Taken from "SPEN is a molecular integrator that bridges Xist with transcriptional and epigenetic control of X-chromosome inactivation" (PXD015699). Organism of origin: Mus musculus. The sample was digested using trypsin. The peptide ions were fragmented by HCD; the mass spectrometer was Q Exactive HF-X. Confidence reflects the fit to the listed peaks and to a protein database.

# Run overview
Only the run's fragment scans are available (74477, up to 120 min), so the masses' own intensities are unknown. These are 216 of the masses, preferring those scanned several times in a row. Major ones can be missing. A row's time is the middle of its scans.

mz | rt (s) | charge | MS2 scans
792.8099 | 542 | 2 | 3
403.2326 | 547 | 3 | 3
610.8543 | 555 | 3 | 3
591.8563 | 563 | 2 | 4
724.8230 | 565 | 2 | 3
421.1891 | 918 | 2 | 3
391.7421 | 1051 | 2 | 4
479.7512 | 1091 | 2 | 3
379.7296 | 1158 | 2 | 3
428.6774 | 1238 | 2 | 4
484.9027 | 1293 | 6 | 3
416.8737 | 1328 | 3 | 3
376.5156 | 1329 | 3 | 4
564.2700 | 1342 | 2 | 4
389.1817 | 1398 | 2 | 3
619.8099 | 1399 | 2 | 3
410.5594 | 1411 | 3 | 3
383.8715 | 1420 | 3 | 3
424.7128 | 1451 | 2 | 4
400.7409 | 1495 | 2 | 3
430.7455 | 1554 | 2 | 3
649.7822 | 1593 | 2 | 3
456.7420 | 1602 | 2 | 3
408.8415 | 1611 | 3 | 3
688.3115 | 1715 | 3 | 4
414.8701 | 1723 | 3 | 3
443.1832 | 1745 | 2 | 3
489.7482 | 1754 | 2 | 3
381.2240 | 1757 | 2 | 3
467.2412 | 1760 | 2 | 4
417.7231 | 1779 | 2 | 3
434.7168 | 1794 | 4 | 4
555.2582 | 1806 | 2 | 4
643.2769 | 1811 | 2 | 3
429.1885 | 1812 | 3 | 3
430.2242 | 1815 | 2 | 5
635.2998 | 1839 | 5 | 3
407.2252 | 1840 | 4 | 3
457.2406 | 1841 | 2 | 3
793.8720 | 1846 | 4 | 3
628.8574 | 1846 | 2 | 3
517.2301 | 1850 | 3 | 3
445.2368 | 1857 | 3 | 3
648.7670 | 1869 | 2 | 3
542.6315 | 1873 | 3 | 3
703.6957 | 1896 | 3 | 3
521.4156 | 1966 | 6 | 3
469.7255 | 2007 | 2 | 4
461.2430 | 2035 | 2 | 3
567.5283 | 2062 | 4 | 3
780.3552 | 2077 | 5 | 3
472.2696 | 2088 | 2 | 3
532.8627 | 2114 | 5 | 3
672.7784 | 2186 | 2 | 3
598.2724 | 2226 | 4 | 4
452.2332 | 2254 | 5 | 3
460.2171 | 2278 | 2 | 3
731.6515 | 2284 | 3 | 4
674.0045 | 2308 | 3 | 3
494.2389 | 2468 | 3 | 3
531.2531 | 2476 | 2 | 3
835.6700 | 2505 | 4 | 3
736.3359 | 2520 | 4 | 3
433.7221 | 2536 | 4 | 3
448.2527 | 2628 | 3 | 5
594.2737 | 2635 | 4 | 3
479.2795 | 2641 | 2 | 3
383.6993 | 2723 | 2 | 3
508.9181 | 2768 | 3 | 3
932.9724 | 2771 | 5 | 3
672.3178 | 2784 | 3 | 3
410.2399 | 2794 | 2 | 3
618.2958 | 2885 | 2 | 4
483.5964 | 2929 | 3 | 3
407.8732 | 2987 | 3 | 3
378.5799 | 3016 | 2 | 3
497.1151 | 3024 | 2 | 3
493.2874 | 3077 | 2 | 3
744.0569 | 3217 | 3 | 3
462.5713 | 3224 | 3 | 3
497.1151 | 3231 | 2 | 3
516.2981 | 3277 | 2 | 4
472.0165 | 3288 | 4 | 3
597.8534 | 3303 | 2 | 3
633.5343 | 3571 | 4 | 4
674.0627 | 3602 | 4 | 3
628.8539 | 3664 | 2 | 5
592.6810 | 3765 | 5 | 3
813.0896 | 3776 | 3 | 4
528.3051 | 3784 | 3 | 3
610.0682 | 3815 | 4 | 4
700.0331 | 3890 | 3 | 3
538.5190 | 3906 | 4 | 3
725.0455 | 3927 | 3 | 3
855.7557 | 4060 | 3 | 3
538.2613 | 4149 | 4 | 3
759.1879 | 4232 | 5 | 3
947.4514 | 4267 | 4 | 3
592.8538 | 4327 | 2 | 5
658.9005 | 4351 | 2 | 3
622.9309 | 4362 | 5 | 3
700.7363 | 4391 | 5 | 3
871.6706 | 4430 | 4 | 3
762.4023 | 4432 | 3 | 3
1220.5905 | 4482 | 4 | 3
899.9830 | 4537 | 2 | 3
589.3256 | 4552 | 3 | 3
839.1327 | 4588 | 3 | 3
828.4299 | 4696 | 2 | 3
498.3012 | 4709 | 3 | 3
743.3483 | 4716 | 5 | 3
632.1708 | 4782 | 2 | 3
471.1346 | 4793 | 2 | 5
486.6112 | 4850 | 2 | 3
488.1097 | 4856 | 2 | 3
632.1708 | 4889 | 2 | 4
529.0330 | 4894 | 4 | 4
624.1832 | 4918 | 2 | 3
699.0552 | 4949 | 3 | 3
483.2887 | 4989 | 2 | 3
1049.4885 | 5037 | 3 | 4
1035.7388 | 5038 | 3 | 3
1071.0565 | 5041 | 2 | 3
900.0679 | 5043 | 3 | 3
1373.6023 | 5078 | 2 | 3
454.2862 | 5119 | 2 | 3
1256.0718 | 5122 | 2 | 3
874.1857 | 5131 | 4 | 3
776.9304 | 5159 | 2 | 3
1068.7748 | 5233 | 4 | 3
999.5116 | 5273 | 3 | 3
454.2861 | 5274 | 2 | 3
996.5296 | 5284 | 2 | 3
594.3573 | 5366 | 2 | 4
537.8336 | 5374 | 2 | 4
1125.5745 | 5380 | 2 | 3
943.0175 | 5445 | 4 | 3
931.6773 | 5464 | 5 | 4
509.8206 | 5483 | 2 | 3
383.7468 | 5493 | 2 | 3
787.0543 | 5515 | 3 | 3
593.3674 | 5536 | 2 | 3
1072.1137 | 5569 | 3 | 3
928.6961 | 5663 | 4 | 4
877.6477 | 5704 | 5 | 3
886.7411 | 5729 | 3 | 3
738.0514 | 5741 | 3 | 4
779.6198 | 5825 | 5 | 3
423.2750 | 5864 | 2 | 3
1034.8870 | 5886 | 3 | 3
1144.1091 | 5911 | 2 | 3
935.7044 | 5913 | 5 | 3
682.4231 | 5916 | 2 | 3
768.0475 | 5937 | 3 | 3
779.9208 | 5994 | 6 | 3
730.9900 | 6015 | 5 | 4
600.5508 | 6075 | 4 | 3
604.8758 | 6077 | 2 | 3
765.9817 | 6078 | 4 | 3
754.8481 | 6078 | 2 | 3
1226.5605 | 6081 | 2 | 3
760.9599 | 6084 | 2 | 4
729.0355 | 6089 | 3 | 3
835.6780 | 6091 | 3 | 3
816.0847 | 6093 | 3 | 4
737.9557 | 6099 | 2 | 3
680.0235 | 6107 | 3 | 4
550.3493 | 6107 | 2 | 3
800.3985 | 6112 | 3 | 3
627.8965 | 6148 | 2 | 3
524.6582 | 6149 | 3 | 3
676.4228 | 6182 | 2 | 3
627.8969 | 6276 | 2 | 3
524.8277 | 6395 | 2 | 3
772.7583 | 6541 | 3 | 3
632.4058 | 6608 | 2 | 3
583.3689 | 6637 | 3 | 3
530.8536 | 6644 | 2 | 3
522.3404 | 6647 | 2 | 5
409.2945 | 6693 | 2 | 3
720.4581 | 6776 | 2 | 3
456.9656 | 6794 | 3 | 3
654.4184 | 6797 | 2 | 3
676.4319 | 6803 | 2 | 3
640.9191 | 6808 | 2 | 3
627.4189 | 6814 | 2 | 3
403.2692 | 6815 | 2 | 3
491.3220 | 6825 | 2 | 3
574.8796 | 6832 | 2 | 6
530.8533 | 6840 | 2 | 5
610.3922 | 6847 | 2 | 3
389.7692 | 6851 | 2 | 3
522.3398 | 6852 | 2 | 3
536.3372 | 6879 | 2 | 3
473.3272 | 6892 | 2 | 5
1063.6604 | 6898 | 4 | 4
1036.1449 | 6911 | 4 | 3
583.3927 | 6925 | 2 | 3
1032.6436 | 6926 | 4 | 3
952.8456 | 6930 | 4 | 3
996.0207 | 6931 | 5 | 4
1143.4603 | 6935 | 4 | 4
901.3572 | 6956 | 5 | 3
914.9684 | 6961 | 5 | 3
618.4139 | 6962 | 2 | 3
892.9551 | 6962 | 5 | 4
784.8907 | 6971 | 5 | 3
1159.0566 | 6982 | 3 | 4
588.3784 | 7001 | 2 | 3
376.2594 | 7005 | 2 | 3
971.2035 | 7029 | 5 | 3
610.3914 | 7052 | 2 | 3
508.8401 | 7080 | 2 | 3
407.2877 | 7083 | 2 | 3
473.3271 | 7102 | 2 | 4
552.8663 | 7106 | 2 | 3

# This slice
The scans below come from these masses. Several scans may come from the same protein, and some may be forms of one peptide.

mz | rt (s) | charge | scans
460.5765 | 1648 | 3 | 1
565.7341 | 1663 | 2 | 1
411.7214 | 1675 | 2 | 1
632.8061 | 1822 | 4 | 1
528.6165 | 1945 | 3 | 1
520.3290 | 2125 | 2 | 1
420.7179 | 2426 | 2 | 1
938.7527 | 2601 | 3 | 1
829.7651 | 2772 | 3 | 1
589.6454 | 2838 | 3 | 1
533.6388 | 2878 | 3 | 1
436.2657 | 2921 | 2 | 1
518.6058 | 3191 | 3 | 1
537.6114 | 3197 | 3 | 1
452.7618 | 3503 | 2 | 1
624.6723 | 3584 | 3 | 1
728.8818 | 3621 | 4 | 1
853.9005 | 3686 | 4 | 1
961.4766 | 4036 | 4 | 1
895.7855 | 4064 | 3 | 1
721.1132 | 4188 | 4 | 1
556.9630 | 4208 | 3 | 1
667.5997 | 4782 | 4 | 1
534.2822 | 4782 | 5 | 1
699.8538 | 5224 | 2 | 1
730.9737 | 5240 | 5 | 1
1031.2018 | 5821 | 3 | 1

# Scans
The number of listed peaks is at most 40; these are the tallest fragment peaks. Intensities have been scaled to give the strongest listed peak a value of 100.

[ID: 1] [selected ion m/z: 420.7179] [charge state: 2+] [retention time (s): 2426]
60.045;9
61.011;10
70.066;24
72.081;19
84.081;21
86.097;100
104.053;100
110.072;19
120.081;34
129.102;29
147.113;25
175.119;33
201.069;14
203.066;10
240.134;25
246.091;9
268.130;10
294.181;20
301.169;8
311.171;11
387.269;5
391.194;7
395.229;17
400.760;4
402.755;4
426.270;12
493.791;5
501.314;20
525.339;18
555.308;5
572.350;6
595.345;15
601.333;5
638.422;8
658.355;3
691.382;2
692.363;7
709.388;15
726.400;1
Candidate: MNSLTFK
ID confidence: 99%
Peaks accounted for: 60.045 [Imm-S], 84.081 [Imm-K-NH3], 86.097 [Imm-L/I], 104.053 [Imm-M], 120.081 [Imm-F], 129.102 [y1-H2O], 147.113 [y1], 246.091 [b2], 294.181 [y2], 395.229 [y3], 595.345 [y5], 691.382 [y6-H2O], 692.363 [y6-NH3], 709.388 [y6]

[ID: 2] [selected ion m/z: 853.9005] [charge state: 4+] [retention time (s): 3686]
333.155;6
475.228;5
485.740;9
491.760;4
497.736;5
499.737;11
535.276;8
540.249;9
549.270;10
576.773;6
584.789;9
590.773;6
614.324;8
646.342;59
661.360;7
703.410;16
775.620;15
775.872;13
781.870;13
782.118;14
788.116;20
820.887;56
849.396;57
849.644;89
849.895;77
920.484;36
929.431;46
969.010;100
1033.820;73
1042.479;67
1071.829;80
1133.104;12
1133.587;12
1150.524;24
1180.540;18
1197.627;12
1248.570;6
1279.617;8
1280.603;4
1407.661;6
Candidate: none found

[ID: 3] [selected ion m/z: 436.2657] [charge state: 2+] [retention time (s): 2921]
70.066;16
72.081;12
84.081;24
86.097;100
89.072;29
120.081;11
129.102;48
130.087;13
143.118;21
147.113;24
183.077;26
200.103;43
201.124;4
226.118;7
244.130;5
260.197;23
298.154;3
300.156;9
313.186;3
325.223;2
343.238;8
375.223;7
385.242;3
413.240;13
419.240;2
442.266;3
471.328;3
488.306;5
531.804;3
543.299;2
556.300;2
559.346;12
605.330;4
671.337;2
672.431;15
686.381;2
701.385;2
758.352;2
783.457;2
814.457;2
Candidate: AQIALDIK
ID confidence: 99%
Peaks accounted for: 84.081 [Imm-K-NH3], 86.097 [Imm-L/I], 129.102 [y1-H2O], 130.087 [y1-NH3], 147.113 [y1], 183.077 [b2-NH3], 200.103 [b2], 260.197 [y2], 300.156 [int ALD], 313.186 [b3], 375.223 [y3], 413.240 [int IALD], 488.306 [y4], 559.346 [y5], 672.431 [y6], 783.457 [y7-NH3]

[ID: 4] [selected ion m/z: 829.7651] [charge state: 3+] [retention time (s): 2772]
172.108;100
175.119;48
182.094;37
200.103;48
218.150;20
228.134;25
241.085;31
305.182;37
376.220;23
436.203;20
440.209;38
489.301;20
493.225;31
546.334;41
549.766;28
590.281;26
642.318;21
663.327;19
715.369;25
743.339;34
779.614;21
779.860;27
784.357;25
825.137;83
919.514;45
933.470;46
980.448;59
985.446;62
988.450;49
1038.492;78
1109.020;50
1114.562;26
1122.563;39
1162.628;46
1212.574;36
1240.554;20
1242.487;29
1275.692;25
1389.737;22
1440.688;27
Candidate: NQRESQQNLNIDKDTTLLASAK
ID confidence: 99%
Peaks accounted for: 218.150 [y2], 305.182 [y3], 376.220 [y4], 436.203 [b7²⁺], 489.301 [y5], 493.225 [b8²⁺], 549.766 [b9²⁺], 663.327 [b11²⁺], 743.339 [b6], 919.514 [y9], 985.446 [b8], 1114.562 [y20-NH3²⁺], 1162.628 [y11], 1212.574 [b10], 1275.692 [y12], 1389.737 [y13], 1440.688 [b12]

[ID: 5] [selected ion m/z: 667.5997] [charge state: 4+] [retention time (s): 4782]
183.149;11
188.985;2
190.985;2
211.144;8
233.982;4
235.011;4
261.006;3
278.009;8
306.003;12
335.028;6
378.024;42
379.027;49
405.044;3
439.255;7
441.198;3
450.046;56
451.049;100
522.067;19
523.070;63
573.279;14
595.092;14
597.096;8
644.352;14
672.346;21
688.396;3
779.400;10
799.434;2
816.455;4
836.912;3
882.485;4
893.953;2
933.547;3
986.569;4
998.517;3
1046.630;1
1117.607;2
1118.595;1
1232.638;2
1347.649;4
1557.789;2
Candidate: RFPDGVPLLDPIDDMGIQDQGLKK
ID confidence: 90%
Peaks accounted for: 573.279 [b5], 644.352 [a6], 672.346 [b6], 688.396 [y6], 779.400 [y14²⁺], 799.434 [y7-NH3], 816.455 [y7], 836.912 [y15²⁺], 882.485 [b8], 986.569 [y9], 998.517 [y18²⁺], 1117.607 [y10], 1232.638 [y11], 1347.649 [y12], 1557.789 [y14]

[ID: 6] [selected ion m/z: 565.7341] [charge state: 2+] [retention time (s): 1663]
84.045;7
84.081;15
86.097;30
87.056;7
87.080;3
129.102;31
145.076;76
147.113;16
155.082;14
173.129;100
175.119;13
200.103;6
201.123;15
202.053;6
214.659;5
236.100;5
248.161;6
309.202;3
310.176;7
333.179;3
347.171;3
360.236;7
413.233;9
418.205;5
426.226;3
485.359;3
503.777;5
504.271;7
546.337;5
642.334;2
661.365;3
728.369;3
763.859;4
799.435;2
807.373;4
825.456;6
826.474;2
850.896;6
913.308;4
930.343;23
Candidate: not identified

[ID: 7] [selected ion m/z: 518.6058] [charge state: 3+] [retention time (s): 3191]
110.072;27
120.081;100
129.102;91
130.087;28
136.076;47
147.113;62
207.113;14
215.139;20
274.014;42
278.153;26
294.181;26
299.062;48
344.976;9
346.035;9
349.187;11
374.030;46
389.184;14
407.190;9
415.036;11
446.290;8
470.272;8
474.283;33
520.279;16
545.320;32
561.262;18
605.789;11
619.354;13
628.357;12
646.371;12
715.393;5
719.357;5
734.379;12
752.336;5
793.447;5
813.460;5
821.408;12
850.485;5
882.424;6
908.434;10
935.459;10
Candidate: RLGFATSSDVIEMK
ID confidence: 99%
Peaks accounted for: 120.081 [Imm-F], 129.102 [y1-H2O], 130.087 [y1-NH3], 147.113 [y1], 278.153 [y2], 389.184 [y3-H2O], 407.190 [int FATS], 446.290 [a4], 474.283 [b4], 520.279 [y4], 545.320 [b5], 605.789 [y11-NH3²⁺], 619.354 [y5], 628.357 [b6-H2O], 646.371 [b6], 715.393 [b7-H2O], 734.379 [y6], 821.408 [y7], 908.434 [y8], 935.459 [b9]

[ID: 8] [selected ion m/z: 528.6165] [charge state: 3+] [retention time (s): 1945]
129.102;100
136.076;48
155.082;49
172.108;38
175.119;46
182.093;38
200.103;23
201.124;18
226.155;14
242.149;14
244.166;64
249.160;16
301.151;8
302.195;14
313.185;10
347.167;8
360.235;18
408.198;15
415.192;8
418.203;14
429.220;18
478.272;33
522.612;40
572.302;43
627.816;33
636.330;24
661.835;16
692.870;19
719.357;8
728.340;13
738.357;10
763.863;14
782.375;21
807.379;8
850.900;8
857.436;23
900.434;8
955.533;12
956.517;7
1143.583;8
Candidate: QALQGMPVRNTGSPK
ID confidence: 90%
Peaks accounted for: 129.102 [y1-H2O], 172.108 [a2], 182.093 [b2-H2O], 200.103 [b2], 226.155 [y2-H2O], 242.149 [int LQ], 244.166 [y2], 313.185 [b3], 429.220 [int RNTG], 478.272 [y9²⁺], 522.612 [precursor-H2O³⁺], 572.302 [y11²⁺], 627.816 [y12-NH3²⁺], 636.330 [y12²⁺], 661.835 [b13-H2O²⁺], 692.870 [y13²⁺], 719.357 [b14²⁺], 955.533 [y9], 1143.583 [y11]

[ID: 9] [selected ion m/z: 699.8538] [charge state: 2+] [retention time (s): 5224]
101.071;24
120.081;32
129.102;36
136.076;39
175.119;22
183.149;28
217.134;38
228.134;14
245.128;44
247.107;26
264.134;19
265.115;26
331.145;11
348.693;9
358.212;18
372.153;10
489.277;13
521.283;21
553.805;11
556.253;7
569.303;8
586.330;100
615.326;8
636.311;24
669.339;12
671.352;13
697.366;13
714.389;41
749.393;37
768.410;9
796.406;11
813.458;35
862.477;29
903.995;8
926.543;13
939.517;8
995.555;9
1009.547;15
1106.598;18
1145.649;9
Candidate: EYPFILDAFQR
ID confidence: 99%
Peaks accounted for: 101.071 [Imm-Q], 120.081 [Imm-F], 136.076 [Imm-Y], 175.119 [y1], 265.115 [a2], 358.212 [int PFI], 372.153 [b3-H2O], 521.283 [y4], 553.805 [y9²⁺], 636.311 [y5], 749.393 [y6], 862.477 [y7], 1009.547 [y8], 1106.598 [y9]

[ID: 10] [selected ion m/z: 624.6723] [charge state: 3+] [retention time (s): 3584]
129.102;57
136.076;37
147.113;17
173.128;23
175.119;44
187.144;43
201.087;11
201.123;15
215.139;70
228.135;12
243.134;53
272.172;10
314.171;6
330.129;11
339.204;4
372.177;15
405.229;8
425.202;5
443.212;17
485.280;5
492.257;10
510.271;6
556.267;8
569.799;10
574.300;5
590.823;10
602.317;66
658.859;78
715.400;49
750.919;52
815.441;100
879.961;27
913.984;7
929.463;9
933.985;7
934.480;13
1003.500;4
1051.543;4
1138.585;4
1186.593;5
Candidate: LEEAILGSIGARQEMVR
ID confidence: 99%
Peaks accounted for: 173.128 [int SI-CO], 175.119 [y1], 201.087 [int EA], 201.123 [int SI], 215.139 [a2], 243.134 [b2], 314.171 [int EAI], 330.129 [int EEA], 372.177 [b3], 405.229 [y3], 425.202 [b4-H2O], 443.212 [b4], 602.317 [y11²⁺], 658.859 [y12²⁺], 715.400 [y13²⁺], 750.919 [y14²⁺], 815.441 [y15²⁺], 879.961 [y16²⁺], 929.463 [y8-NH3], 1186.593 [y11-NH3]

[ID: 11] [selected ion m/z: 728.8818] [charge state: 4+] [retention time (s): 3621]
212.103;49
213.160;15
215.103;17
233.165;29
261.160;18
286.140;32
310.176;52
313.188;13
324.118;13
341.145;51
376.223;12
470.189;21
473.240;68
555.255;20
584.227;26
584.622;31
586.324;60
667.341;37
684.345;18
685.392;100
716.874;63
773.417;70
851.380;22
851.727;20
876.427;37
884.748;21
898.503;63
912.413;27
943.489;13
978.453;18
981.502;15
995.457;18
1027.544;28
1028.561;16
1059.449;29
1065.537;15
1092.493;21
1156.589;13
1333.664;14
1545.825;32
Candidate: VKNSEEQYNKIVIPNEENVVIYYK
ID confidence: 99%
Peaks accounted for: 212.103 [int PN], 213.160 [int IV], 310.176 [y2], 313.188 [int NVV], 341.145 [int PNE], 376.223 [int VIY], 470.189 [int PNEE], 473.240 [y3], 584.227 [int PNEEN], 586.324 [y4], 667.341 [b11²⁺], 684.345 [y11²⁺], 685.392 [y5], 716.874 [b12²⁺], 773.417 [b13²⁺], 898.503 [y7], 943.489 [b16²⁺], 978.453 [b8], 1027.544 [y8], 1092.493 [b9], 1156.589 [y9], 1333.664 [b11], 1545.825 [b13]

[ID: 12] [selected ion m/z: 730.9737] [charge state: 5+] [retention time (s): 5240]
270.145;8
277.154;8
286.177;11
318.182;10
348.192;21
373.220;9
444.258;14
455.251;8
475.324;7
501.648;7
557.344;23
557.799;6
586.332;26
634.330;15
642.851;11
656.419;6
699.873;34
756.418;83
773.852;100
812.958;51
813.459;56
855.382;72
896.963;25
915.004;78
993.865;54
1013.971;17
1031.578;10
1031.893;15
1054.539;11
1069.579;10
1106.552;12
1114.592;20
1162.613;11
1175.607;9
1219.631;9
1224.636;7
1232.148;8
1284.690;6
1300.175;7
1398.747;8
Candidate: SSLSEKGRQEDAEEYLGFILNGLHEEMLSLKK
ID confidence: 90%
Peaks accounted for: 270.145 [b3-H2O], 277.154 [int YL], 318.182 [int LGF], 475.324 [y4], 557.799 [y9²⁺], 642.851 [y11²⁺], 699.873 [y12²⁺], 756.418 [y13²⁺], 773.852 [b14²⁺], 812.958 [y14²⁺], 813.459 [y14²⁺ iso1], 855.382 [b15²⁺], 915.004 [y16²⁺], 1013.971 [b18²⁺], 1114.592 [y9], 1284.690 [y11], 1398.747 [y12]

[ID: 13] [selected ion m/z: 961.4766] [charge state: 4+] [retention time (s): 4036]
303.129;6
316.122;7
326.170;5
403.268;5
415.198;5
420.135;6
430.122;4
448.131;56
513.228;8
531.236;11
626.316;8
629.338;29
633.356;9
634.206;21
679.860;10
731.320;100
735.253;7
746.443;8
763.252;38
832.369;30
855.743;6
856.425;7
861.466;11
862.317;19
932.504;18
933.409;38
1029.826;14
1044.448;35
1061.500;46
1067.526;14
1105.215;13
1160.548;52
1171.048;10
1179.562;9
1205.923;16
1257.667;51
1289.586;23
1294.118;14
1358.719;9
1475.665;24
Candidate: DISNTLIMLADKHAKETEEESETPVEADLTEKQK
ID confidence: 90%
Peaks accounted for: 303.129 [int SNT], 326.170 [int PVE], 403.268 [y3], 513.228 [b5-H2O], 531.236 [b5], 626.316 [b6-H2O], 629.338 [y11²⁺], 633.356 [y5], 679.860 [y12²⁺], 746.443 [y6], 861.466 [y7], 932.504 [y8], 1160.548 [y20²⁺], 1257.667 [y11], 1358.719 [y12]

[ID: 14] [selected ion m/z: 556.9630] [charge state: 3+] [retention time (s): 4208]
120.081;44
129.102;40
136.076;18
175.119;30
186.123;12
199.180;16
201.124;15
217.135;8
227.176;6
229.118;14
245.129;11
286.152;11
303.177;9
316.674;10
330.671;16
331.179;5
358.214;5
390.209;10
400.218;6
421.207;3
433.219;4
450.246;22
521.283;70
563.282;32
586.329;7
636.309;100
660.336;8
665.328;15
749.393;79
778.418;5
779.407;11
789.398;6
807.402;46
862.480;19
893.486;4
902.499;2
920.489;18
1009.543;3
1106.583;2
Against scan 9, this peptide measures about 270.17 Da heavier. Shared peaks include that scan's y1, y4, y5, y6, y7 and y8.
Candidate: AAKEYPFILDAFQR
ID confidence: 99%
Peaks accounted for: 120.081 [Imm-F], 136.076 [Imm-Y], 175.119 [y1], 199.180 [int IL-CO], 201.124 [int LD-CO], 217.135 [int PF-CO], 227.176 [int IL], 229.118 [int LD], 245.129 [int PF], 286.152 [y2-NH3], 303.177 [y2], 330.671 [b6²⁺], 358.214 [int PFI], 400.218 [b4], 421.207 [int KEY], 433.219 [y3-NH3], 450.246 [y3], 521.283 [y4], 563.282 [b5], 636.309 [y5], 660.336 [b6], 749.393 [y6], 779.407 [a7], 789.398 [b7-H2O], 807.402 [b7], 862.480 [y7], 920.489 [b8], 1009.543 [y8]

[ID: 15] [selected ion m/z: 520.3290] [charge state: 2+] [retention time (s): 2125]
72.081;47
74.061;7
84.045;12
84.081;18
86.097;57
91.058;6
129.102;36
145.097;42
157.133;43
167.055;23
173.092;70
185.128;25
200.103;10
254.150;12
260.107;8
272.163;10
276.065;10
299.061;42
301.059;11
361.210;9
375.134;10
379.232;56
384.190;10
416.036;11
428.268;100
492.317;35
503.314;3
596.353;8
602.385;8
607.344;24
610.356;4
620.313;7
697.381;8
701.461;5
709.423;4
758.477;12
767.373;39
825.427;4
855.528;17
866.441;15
Candidate: AIPGVVEKVK
ID confidence: 99%
Peaks accounted for: 72.081 [Imm-V], 84.045 [Imm-E-H2O], 84.081 [Imm-K-NH3], 86.097 [Imm-L/I], 129.102 [y1-H2O], 157.133 [a2], 185.128 [b2], 254.150 [int PGV], 428.268 [y8²⁺], 503.314 [y4], 602.385 [y5], 610.356 [int PGVVEK], 701.461 [y6], 758.477 [y7], 855.528 [y8]

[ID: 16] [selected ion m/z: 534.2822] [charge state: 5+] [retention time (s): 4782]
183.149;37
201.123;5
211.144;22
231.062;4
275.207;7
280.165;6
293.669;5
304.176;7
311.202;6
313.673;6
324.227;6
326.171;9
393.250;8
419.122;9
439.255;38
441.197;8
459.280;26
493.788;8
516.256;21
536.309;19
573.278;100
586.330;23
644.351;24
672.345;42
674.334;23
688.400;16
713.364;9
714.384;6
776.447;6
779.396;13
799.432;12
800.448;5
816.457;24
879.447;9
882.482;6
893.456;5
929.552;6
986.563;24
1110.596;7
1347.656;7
The same neutral mass as scan 5, at another charge and at about the same time. The peaks in common include that scan's b5, b6, b8, y6, y7, y9, y12 and y14²⁺.
Candidate: RFPDGVPLLDPIDDMGIQDQGLKK
ID confidence: 99%
Peaks accounted for: 183.149 [int PL-CO], 211.144 [int PL], 231.062 [int DD], 275.207 [y2], 304.176 [b2], 324.227 [int PLL], 326.171 [int LDP], 419.122 [int DDMG], 439.255 [int PLLD], 441.197 [int DPID], 493.788 [y9²⁺], 516.256 [b4], 536.309 [int PLLDP], 573.278 [b5], 644.351 [a6], 672.345 [b6], 674.334 [y12²⁺], 688.400 [y6], 779.396 [y14²⁺], 799.432 [y7-NH3], 816.457 [y7], 882.482 [b8], 893.456 [y16²⁺], 929.552 [y8], 986.563 [y9], 1110.596 [b10], 1347.656 [y12]

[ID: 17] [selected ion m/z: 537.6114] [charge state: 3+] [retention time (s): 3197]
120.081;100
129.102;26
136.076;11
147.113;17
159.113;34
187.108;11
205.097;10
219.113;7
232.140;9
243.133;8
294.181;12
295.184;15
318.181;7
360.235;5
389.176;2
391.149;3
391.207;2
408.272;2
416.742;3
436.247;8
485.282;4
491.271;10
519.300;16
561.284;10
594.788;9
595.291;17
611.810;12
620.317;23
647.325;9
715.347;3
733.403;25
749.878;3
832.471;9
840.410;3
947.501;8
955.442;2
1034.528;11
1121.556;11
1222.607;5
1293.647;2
Candidate: LGFATSSDVIEMKGR
ID confidence: 99%
Peaks accounted for: 120.081 [Imm-F], 205.097 [int GF], 219.113 [int FA], 232.140 [y2], 243.133 [int IE], 318.181 [b3], 360.235 [y3], 391.149 [int TSSD], 416.742 [y7²⁺], 491.271 [y4], 561.284 [y10²⁺], 611.810 [y11²⁺], 620.317 [y5], 647.325 [y12²⁺], 733.403 [y6], 832.471 [y7], 947.501 [y8], 1034.528 [y9], 1121.556 [y10], 1222.607 [y11], 1293.647 [y12]

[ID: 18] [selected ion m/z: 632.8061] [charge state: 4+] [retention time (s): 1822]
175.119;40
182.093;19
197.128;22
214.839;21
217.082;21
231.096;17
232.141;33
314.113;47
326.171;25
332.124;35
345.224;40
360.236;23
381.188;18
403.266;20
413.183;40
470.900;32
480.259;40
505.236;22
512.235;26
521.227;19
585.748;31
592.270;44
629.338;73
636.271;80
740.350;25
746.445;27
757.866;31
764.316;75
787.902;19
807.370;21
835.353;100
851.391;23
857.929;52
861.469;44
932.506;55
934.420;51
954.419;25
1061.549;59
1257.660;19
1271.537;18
Compared with scan 13, the neutral mass is about 1314.68 Da lighter. Shared peaks include scan 13's y3, y6, y7, y8, y11 and y11²⁺.
Candidate: HAKETEEESETPVEADLTEKQK
ID confidence: 90%
Peaks accounted for: 326.171 [int PVE], 403.266 [y3], 512.235 [int PVEAD], 521.227 [b9²⁺], 585.748 [b10²⁺], 629.338 [y11²⁺], 636.271 [b11²⁺], 746.445 [y6], 787.902 [y14²⁺], 807.370 [b7-H2O], 861.469 [y7], 932.506 [y8], 954.419 [b8], 1061.549 [y9], 1257.660 [y11], 1271.537 [b11]

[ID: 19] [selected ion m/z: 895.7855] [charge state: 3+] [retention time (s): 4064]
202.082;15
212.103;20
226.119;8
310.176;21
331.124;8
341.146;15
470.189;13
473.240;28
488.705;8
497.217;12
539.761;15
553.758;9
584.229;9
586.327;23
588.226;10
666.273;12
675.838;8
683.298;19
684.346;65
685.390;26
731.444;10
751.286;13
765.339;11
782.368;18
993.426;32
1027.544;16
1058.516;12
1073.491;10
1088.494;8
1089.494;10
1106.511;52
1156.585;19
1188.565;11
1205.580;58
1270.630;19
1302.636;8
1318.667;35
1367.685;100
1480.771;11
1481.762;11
Against scan 11, this peptide measures about 227.16 Da lighter. The peaks in common include scan 11's y2, y3, y4, y5, y8, y9 and y11²⁺. Moved by the same mass, divided by the ion's charge: that scan's b8 to 751.286 (b6 here), b11 to 1106.511 (b9 here), b11²⁺ to 553.758 (b9²⁺ here), b13 to 1318.667 (b11 here).
Candidate: NSEEQYNKIVIPNEENVVIYYK
ID confidence: 99%
Peaks accounted for: 202.082 [b2], 212.103 [int PN], 310.176 [y2], 331.124 [b3], 341.146 [int PNE], 470.189 [int PNEE], 473.240 [y3], 488.705 [b8-NH3²⁺], 497.217 [b8²⁺], 553.758 [b9²⁺], 584.229 [int PNEEN], 586.327 [y4], 588.226 [b5], 675.838 [y11-NH3²⁺], 683.298 [int PNEENV], 684.346 [y11²⁺], 685.390 [y5], 751.286 [b6], 993.426 [b8], 1027.544 [y8], 1088.494 [b9-H2O], 1089.494 [b9-NH3], 1106.511 [b9], 1156.585 [y9], 1205.580 [b10], 1270.630 [y10], 1318.667 [b11], 1367.685 [y11], 1480.771 [y12], 1481.762 [y12 iso1]

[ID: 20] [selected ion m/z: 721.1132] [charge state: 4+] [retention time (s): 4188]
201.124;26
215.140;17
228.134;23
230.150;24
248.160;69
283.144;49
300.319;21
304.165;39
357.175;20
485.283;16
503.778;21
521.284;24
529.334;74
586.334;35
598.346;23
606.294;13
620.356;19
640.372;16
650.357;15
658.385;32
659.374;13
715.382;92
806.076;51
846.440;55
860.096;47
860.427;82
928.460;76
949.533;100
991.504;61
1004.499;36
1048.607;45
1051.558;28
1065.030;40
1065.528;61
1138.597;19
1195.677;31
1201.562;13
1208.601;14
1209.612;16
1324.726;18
Candidate: VGFYGTKFGDLDEQEFVYKEPAITK
ID confidence: 90%
Peaks accounted for: 215.140 [int IT], 230.150 [y2-H2O], 248.160 [y2], 304.165 [b3], 529.334 [y5], 598.346 [y10²⁺], 640.372 [y6-H2O], 658.385 [y6], 860.096 [y22³⁺], 860.427 [y22³⁺ iso1], 949.533 [y8], 991.504 [y17²⁺], 1048.607 [y9], 1065.030 [y18²⁺], 1065.528 [y18²⁺ iso1], 1195.677 [y10], 1324.726 [y11]

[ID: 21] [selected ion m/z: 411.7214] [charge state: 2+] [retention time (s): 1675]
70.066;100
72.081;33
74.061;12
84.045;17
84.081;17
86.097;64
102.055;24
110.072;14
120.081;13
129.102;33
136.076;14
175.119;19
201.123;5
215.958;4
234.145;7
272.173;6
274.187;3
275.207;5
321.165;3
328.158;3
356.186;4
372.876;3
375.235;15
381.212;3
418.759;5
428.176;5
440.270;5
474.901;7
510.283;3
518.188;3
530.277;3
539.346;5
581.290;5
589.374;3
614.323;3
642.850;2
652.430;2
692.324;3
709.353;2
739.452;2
Candidate: LQEAFSK
ID confidence: 65%
Peaks accounted for: 84.045 [Imm-E-H2O], 84.081 [Imm-K-NH3], 86.097 [Imm-L/I], 102.055 [Imm-E], 120.081 [Imm-F], 129.102 [y1-H2O], 234.145 [y2], 381.212 [y3], 581.290 [y5], 692.324 [y6-NH3], 709.353 [y6]

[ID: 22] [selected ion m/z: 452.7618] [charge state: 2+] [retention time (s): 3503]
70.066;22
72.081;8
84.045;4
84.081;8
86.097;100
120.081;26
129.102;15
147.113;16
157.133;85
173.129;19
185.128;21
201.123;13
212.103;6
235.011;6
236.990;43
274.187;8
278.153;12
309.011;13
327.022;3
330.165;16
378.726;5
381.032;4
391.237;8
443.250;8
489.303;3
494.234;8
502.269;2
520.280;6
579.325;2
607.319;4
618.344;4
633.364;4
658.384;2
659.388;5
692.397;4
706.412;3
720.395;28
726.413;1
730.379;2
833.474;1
Candidate: ALSLELMK
ID confidence: 99%
Peaks accounted for: 84.045 [Imm-E-H2O], 84.081 [Imm-K-NH3], 86.097 [Imm-L/I], 129.102 [y1-H2O], 147.113 [y1], 157.133 [a2], 173.129 [int LS-CO], 185.128 [b2], 201.123 [int LS], 278.153 [y2], 330.165 [int SLE], 391.237 [y3], 443.250 [int LSLE], 502.269 [y4-H2O], 520.280 [y4], 633.364 [y5], 720.395 [y6], 833.474 [y7]

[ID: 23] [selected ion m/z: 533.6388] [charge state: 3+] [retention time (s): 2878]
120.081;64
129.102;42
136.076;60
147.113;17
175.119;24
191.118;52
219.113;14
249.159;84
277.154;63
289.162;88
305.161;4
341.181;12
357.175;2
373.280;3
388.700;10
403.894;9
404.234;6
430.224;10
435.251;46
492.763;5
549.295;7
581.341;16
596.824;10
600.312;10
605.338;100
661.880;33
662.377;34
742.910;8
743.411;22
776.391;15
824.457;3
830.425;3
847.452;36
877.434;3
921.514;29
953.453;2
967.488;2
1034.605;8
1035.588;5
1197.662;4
Candidate: LYIPKDLRPVDNR
ID confidence: 99%
Peaks accounted for: 136.076 [Imm-Y], 175.119 [y1], 249.159 [a2], 277.154 [b2], 289.162 [y2], 341.181 [int PKD], 403.894 [y10³⁺], 435.251 [y7²⁺], 492.763 [y8²⁺], 596.824 [y10-NH3²⁺], 600.312 [y5], 605.338 [y10²⁺], 661.880 [y11²⁺], 662.377 [y11²⁺ iso1], 743.411 [y12²⁺], 967.488 [y8-NH3]

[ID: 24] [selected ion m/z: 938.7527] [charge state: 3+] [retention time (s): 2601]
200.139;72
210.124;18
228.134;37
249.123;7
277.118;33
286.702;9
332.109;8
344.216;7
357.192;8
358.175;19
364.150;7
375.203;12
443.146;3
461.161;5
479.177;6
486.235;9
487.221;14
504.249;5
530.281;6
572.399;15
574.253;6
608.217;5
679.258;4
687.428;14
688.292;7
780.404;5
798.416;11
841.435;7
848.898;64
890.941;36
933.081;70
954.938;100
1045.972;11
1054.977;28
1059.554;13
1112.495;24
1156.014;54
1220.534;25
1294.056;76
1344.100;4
Candidate: QVFESDEAPDGSSYQDEQDDLKRR
ID confidence: 90%
Peaks accounted for: 200.139 [a2], 210.124 [b2-H2O], 228.134 [b2], 249.123 [int FE-CO], 277.118 [int FE], 286.702 [y4²⁺], 332.109 [int ESD], 344.216 [y5²⁺], 357.192 [b3-H2O], 358.175 [b3-NH3], 364.150 [int FES], 375.203 [b3], 479.177 [int FESD], 486.235 [b4-H2O], 487.221 [b4-NH3], 504.249 [b4], 530.281 [y8²⁺], 572.399 [y4], 574.253 [b5-NH3], 687.428 [y5], 688.292 [b6-H2O], 848.898 [y14²⁺], 933.081 [precursor-NH3³⁺], 954.938 [y16²⁺], 1045.972 [y18-H2O²⁺], 1054.977 [y18²⁺], 1059.554 [y8], 1112.495 [y19²⁺], 1156.014 [y20²⁺], 1220.534 [y21²⁺], 1294.056 [y22²⁺]

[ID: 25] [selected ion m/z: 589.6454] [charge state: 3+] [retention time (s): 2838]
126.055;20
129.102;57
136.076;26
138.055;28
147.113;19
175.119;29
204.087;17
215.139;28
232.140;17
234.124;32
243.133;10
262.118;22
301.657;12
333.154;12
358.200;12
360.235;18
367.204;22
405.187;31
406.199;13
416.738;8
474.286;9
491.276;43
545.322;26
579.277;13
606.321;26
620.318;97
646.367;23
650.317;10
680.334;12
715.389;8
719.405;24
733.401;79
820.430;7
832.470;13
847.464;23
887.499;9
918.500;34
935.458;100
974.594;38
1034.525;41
Compared with scan 17, this peptide measures about 156.10 Da heavier. Shared peaks include that scan's y2, y3, y4, y5, y7 and y7²⁺. Moved by the same mass: that scan's b3 to 474.286 (b4 here).
Candidate: RLGFATSSDVIEMKGR
ID confidence: 99%
Peaks accounted for: 175.119 [y1], 215.139 [int IE-CO], 232.140 [y2], 243.133 [int IE], 301.657 [y5-H2O²⁺], 358.200 [b7-H2O²⁺], 360.235 [y3], 367.204 [b7²⁺], 416.738 [y7²⁺], 474.286 [b4], 491.276 [y4], 545.322 [b5], 620.318 [y5], 646.367 [b6], 715.389 [b7-H2O], 733.401 [b7], 820.430 [b8], 832.470 [y7], 935.458 [b9], 1034.525 [b10]

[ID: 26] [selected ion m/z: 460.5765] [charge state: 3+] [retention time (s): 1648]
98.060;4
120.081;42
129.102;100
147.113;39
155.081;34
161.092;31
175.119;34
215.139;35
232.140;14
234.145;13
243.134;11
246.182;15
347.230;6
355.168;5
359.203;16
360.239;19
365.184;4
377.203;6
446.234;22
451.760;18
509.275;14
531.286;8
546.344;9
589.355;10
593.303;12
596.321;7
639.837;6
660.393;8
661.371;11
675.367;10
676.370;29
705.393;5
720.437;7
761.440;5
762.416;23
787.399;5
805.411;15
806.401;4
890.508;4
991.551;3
Candidate: TSEATKGPVSFQK
ID confidence: 99%
Peaks accounted for: 120.081 [Imm-F], 129.102 [y1-H2O], 147.113 [y1], 161.092 [a2], 509.275 [y4], 596.321 [y11²⁺], 639.837 [y12²⁺], 705.393 [y6], 762.416 [y7], 890.508 [y8], 991.551 [y9]

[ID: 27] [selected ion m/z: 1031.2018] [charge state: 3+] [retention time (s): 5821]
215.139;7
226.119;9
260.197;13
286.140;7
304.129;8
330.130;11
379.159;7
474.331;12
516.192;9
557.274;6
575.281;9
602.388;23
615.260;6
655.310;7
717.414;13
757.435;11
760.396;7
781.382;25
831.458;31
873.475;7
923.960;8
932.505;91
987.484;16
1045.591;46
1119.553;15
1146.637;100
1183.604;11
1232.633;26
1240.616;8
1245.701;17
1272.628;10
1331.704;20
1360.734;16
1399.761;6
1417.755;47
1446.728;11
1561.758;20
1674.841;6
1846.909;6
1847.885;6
Candidate: SSFGPVGLDKMLVDDIGDVTITNDGATILK
ID confidence: 99%
Peaks accounted for: 215.139 [int TI], 260.197 [y2], 286.140 [int GLD], 304.129 [b3-H2O], 330.130 [int VDD], 379.159 [b4], 474.331 [y4], 557.274 [b6-H2O], 575.281 [b6], 602.388 [y6], 717.414 [y7], 781.382 [b15²⁺], 831.458 [y8], 932.505 [y9], 1045.591 [y10], 1119.553 [b11], 1146.637 [y11], 1232.633 [b12], 1245.701 [y12], 1331.704 [b13], 1360.734 [y13], 1417.755 [y14], 1446.728 [b14], 1561.758 [b15], 1674.841 [b16]

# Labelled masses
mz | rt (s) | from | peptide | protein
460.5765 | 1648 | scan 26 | TSEATKGPVSFQK | Hmmr
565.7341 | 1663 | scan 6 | unknown | -
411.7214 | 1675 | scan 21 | LQEAFSK (uncertain) | Dock7 (or a close relative), if the peptide is right
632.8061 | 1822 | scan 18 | HAKETEEESETPVEADLTEKQK | Mta3
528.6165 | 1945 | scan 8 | QALQGMPVRNTGSPK | Mta3
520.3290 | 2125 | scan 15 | AIPGVVEKVK | Mtrex
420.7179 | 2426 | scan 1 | MNSLTFK | Dock7
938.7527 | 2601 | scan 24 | QVFESDEAPDGSSYQDEQDDLKRR | Dock7
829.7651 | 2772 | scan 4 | NQRESQQNLNIDKDTTLLASAK | Hmmr
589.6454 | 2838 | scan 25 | RLGFATSSDVIEMKGR | Mtrex
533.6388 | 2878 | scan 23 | LYIPKDLRPVDNR | Mtrex
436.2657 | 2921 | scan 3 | AQIALDIK | Mtrex
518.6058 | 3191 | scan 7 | RLGFATSSDVIEMK | Mtrex
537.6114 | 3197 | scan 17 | LGFATSSDVIEMKGR | Mtrex
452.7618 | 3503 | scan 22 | ALSLELMK | Hmmr
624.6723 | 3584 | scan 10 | LEEAILGSIGARQEMVR | Dock7
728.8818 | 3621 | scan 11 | VKNSEEQYNKIVIPNEENVVIYYK | Mtrex
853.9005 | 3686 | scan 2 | unknown | -
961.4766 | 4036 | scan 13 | DISNTLIMLADKHAKETEEESETPVEADLTEKQK | Mta3
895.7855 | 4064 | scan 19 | NSEEQYNKIVIPNEENVVIYYK | Mtrex
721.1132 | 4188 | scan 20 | VGFYGTKFGDLDEQEFVYKEPAITK | Dock7
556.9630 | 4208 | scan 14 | AAKEYPFILDAFQR | Mtrex
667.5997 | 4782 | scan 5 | RFPDGVPLLDPIDDMGIQDQGLKK | Mtrex
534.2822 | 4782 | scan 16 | RFPDGVPLLDPIDDMGIQDQGLKK | Mtrex
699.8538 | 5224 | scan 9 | EYPFILDAFQR | Mtrex
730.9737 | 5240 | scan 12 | SSLSEKGRQEDAEEYLGFILNGLHEEMLSLKK | Usp10
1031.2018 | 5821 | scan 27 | SSFGPVGLDKMLVDDIGDVTITNDGATILK | Tcp1

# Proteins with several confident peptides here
- Scans 1, 10, 20 and 24: 4 peptides of Dedicator of cytokinesis protein 7 (Dock7, Q8R1A4). These scans cover residues 156-179, 1380-1386, 1395-1411 and 1835-1859 of its 2130 residues. Scan 21 may belong here too.
- Scans 3, 5, 7, 9, 11, 14, 15, 16, 17, 19, 23 and 25: 11 peptides of Exosome RNA helicase MTR4 (Mtrex, Q9CZU3). These scans cover residues 130-143, 595-626, 742-754, 767-790, 824-831 and 858-873 of its 1040 residues.
- Scans 4, 22 and 26: 3 peptides of Hyaluronan mediated motility receptor (Hmmr, Q00547). These scans cover residues 28-40, 46-67 and 166-173 of its 794 residues.
- Scans 8, 13 and 18: 3 peptides of Metastasis-associated protein MTA3 (Mta3, Q924K8). These scans cover residues 50-83 and 442-456 of its 591 residues.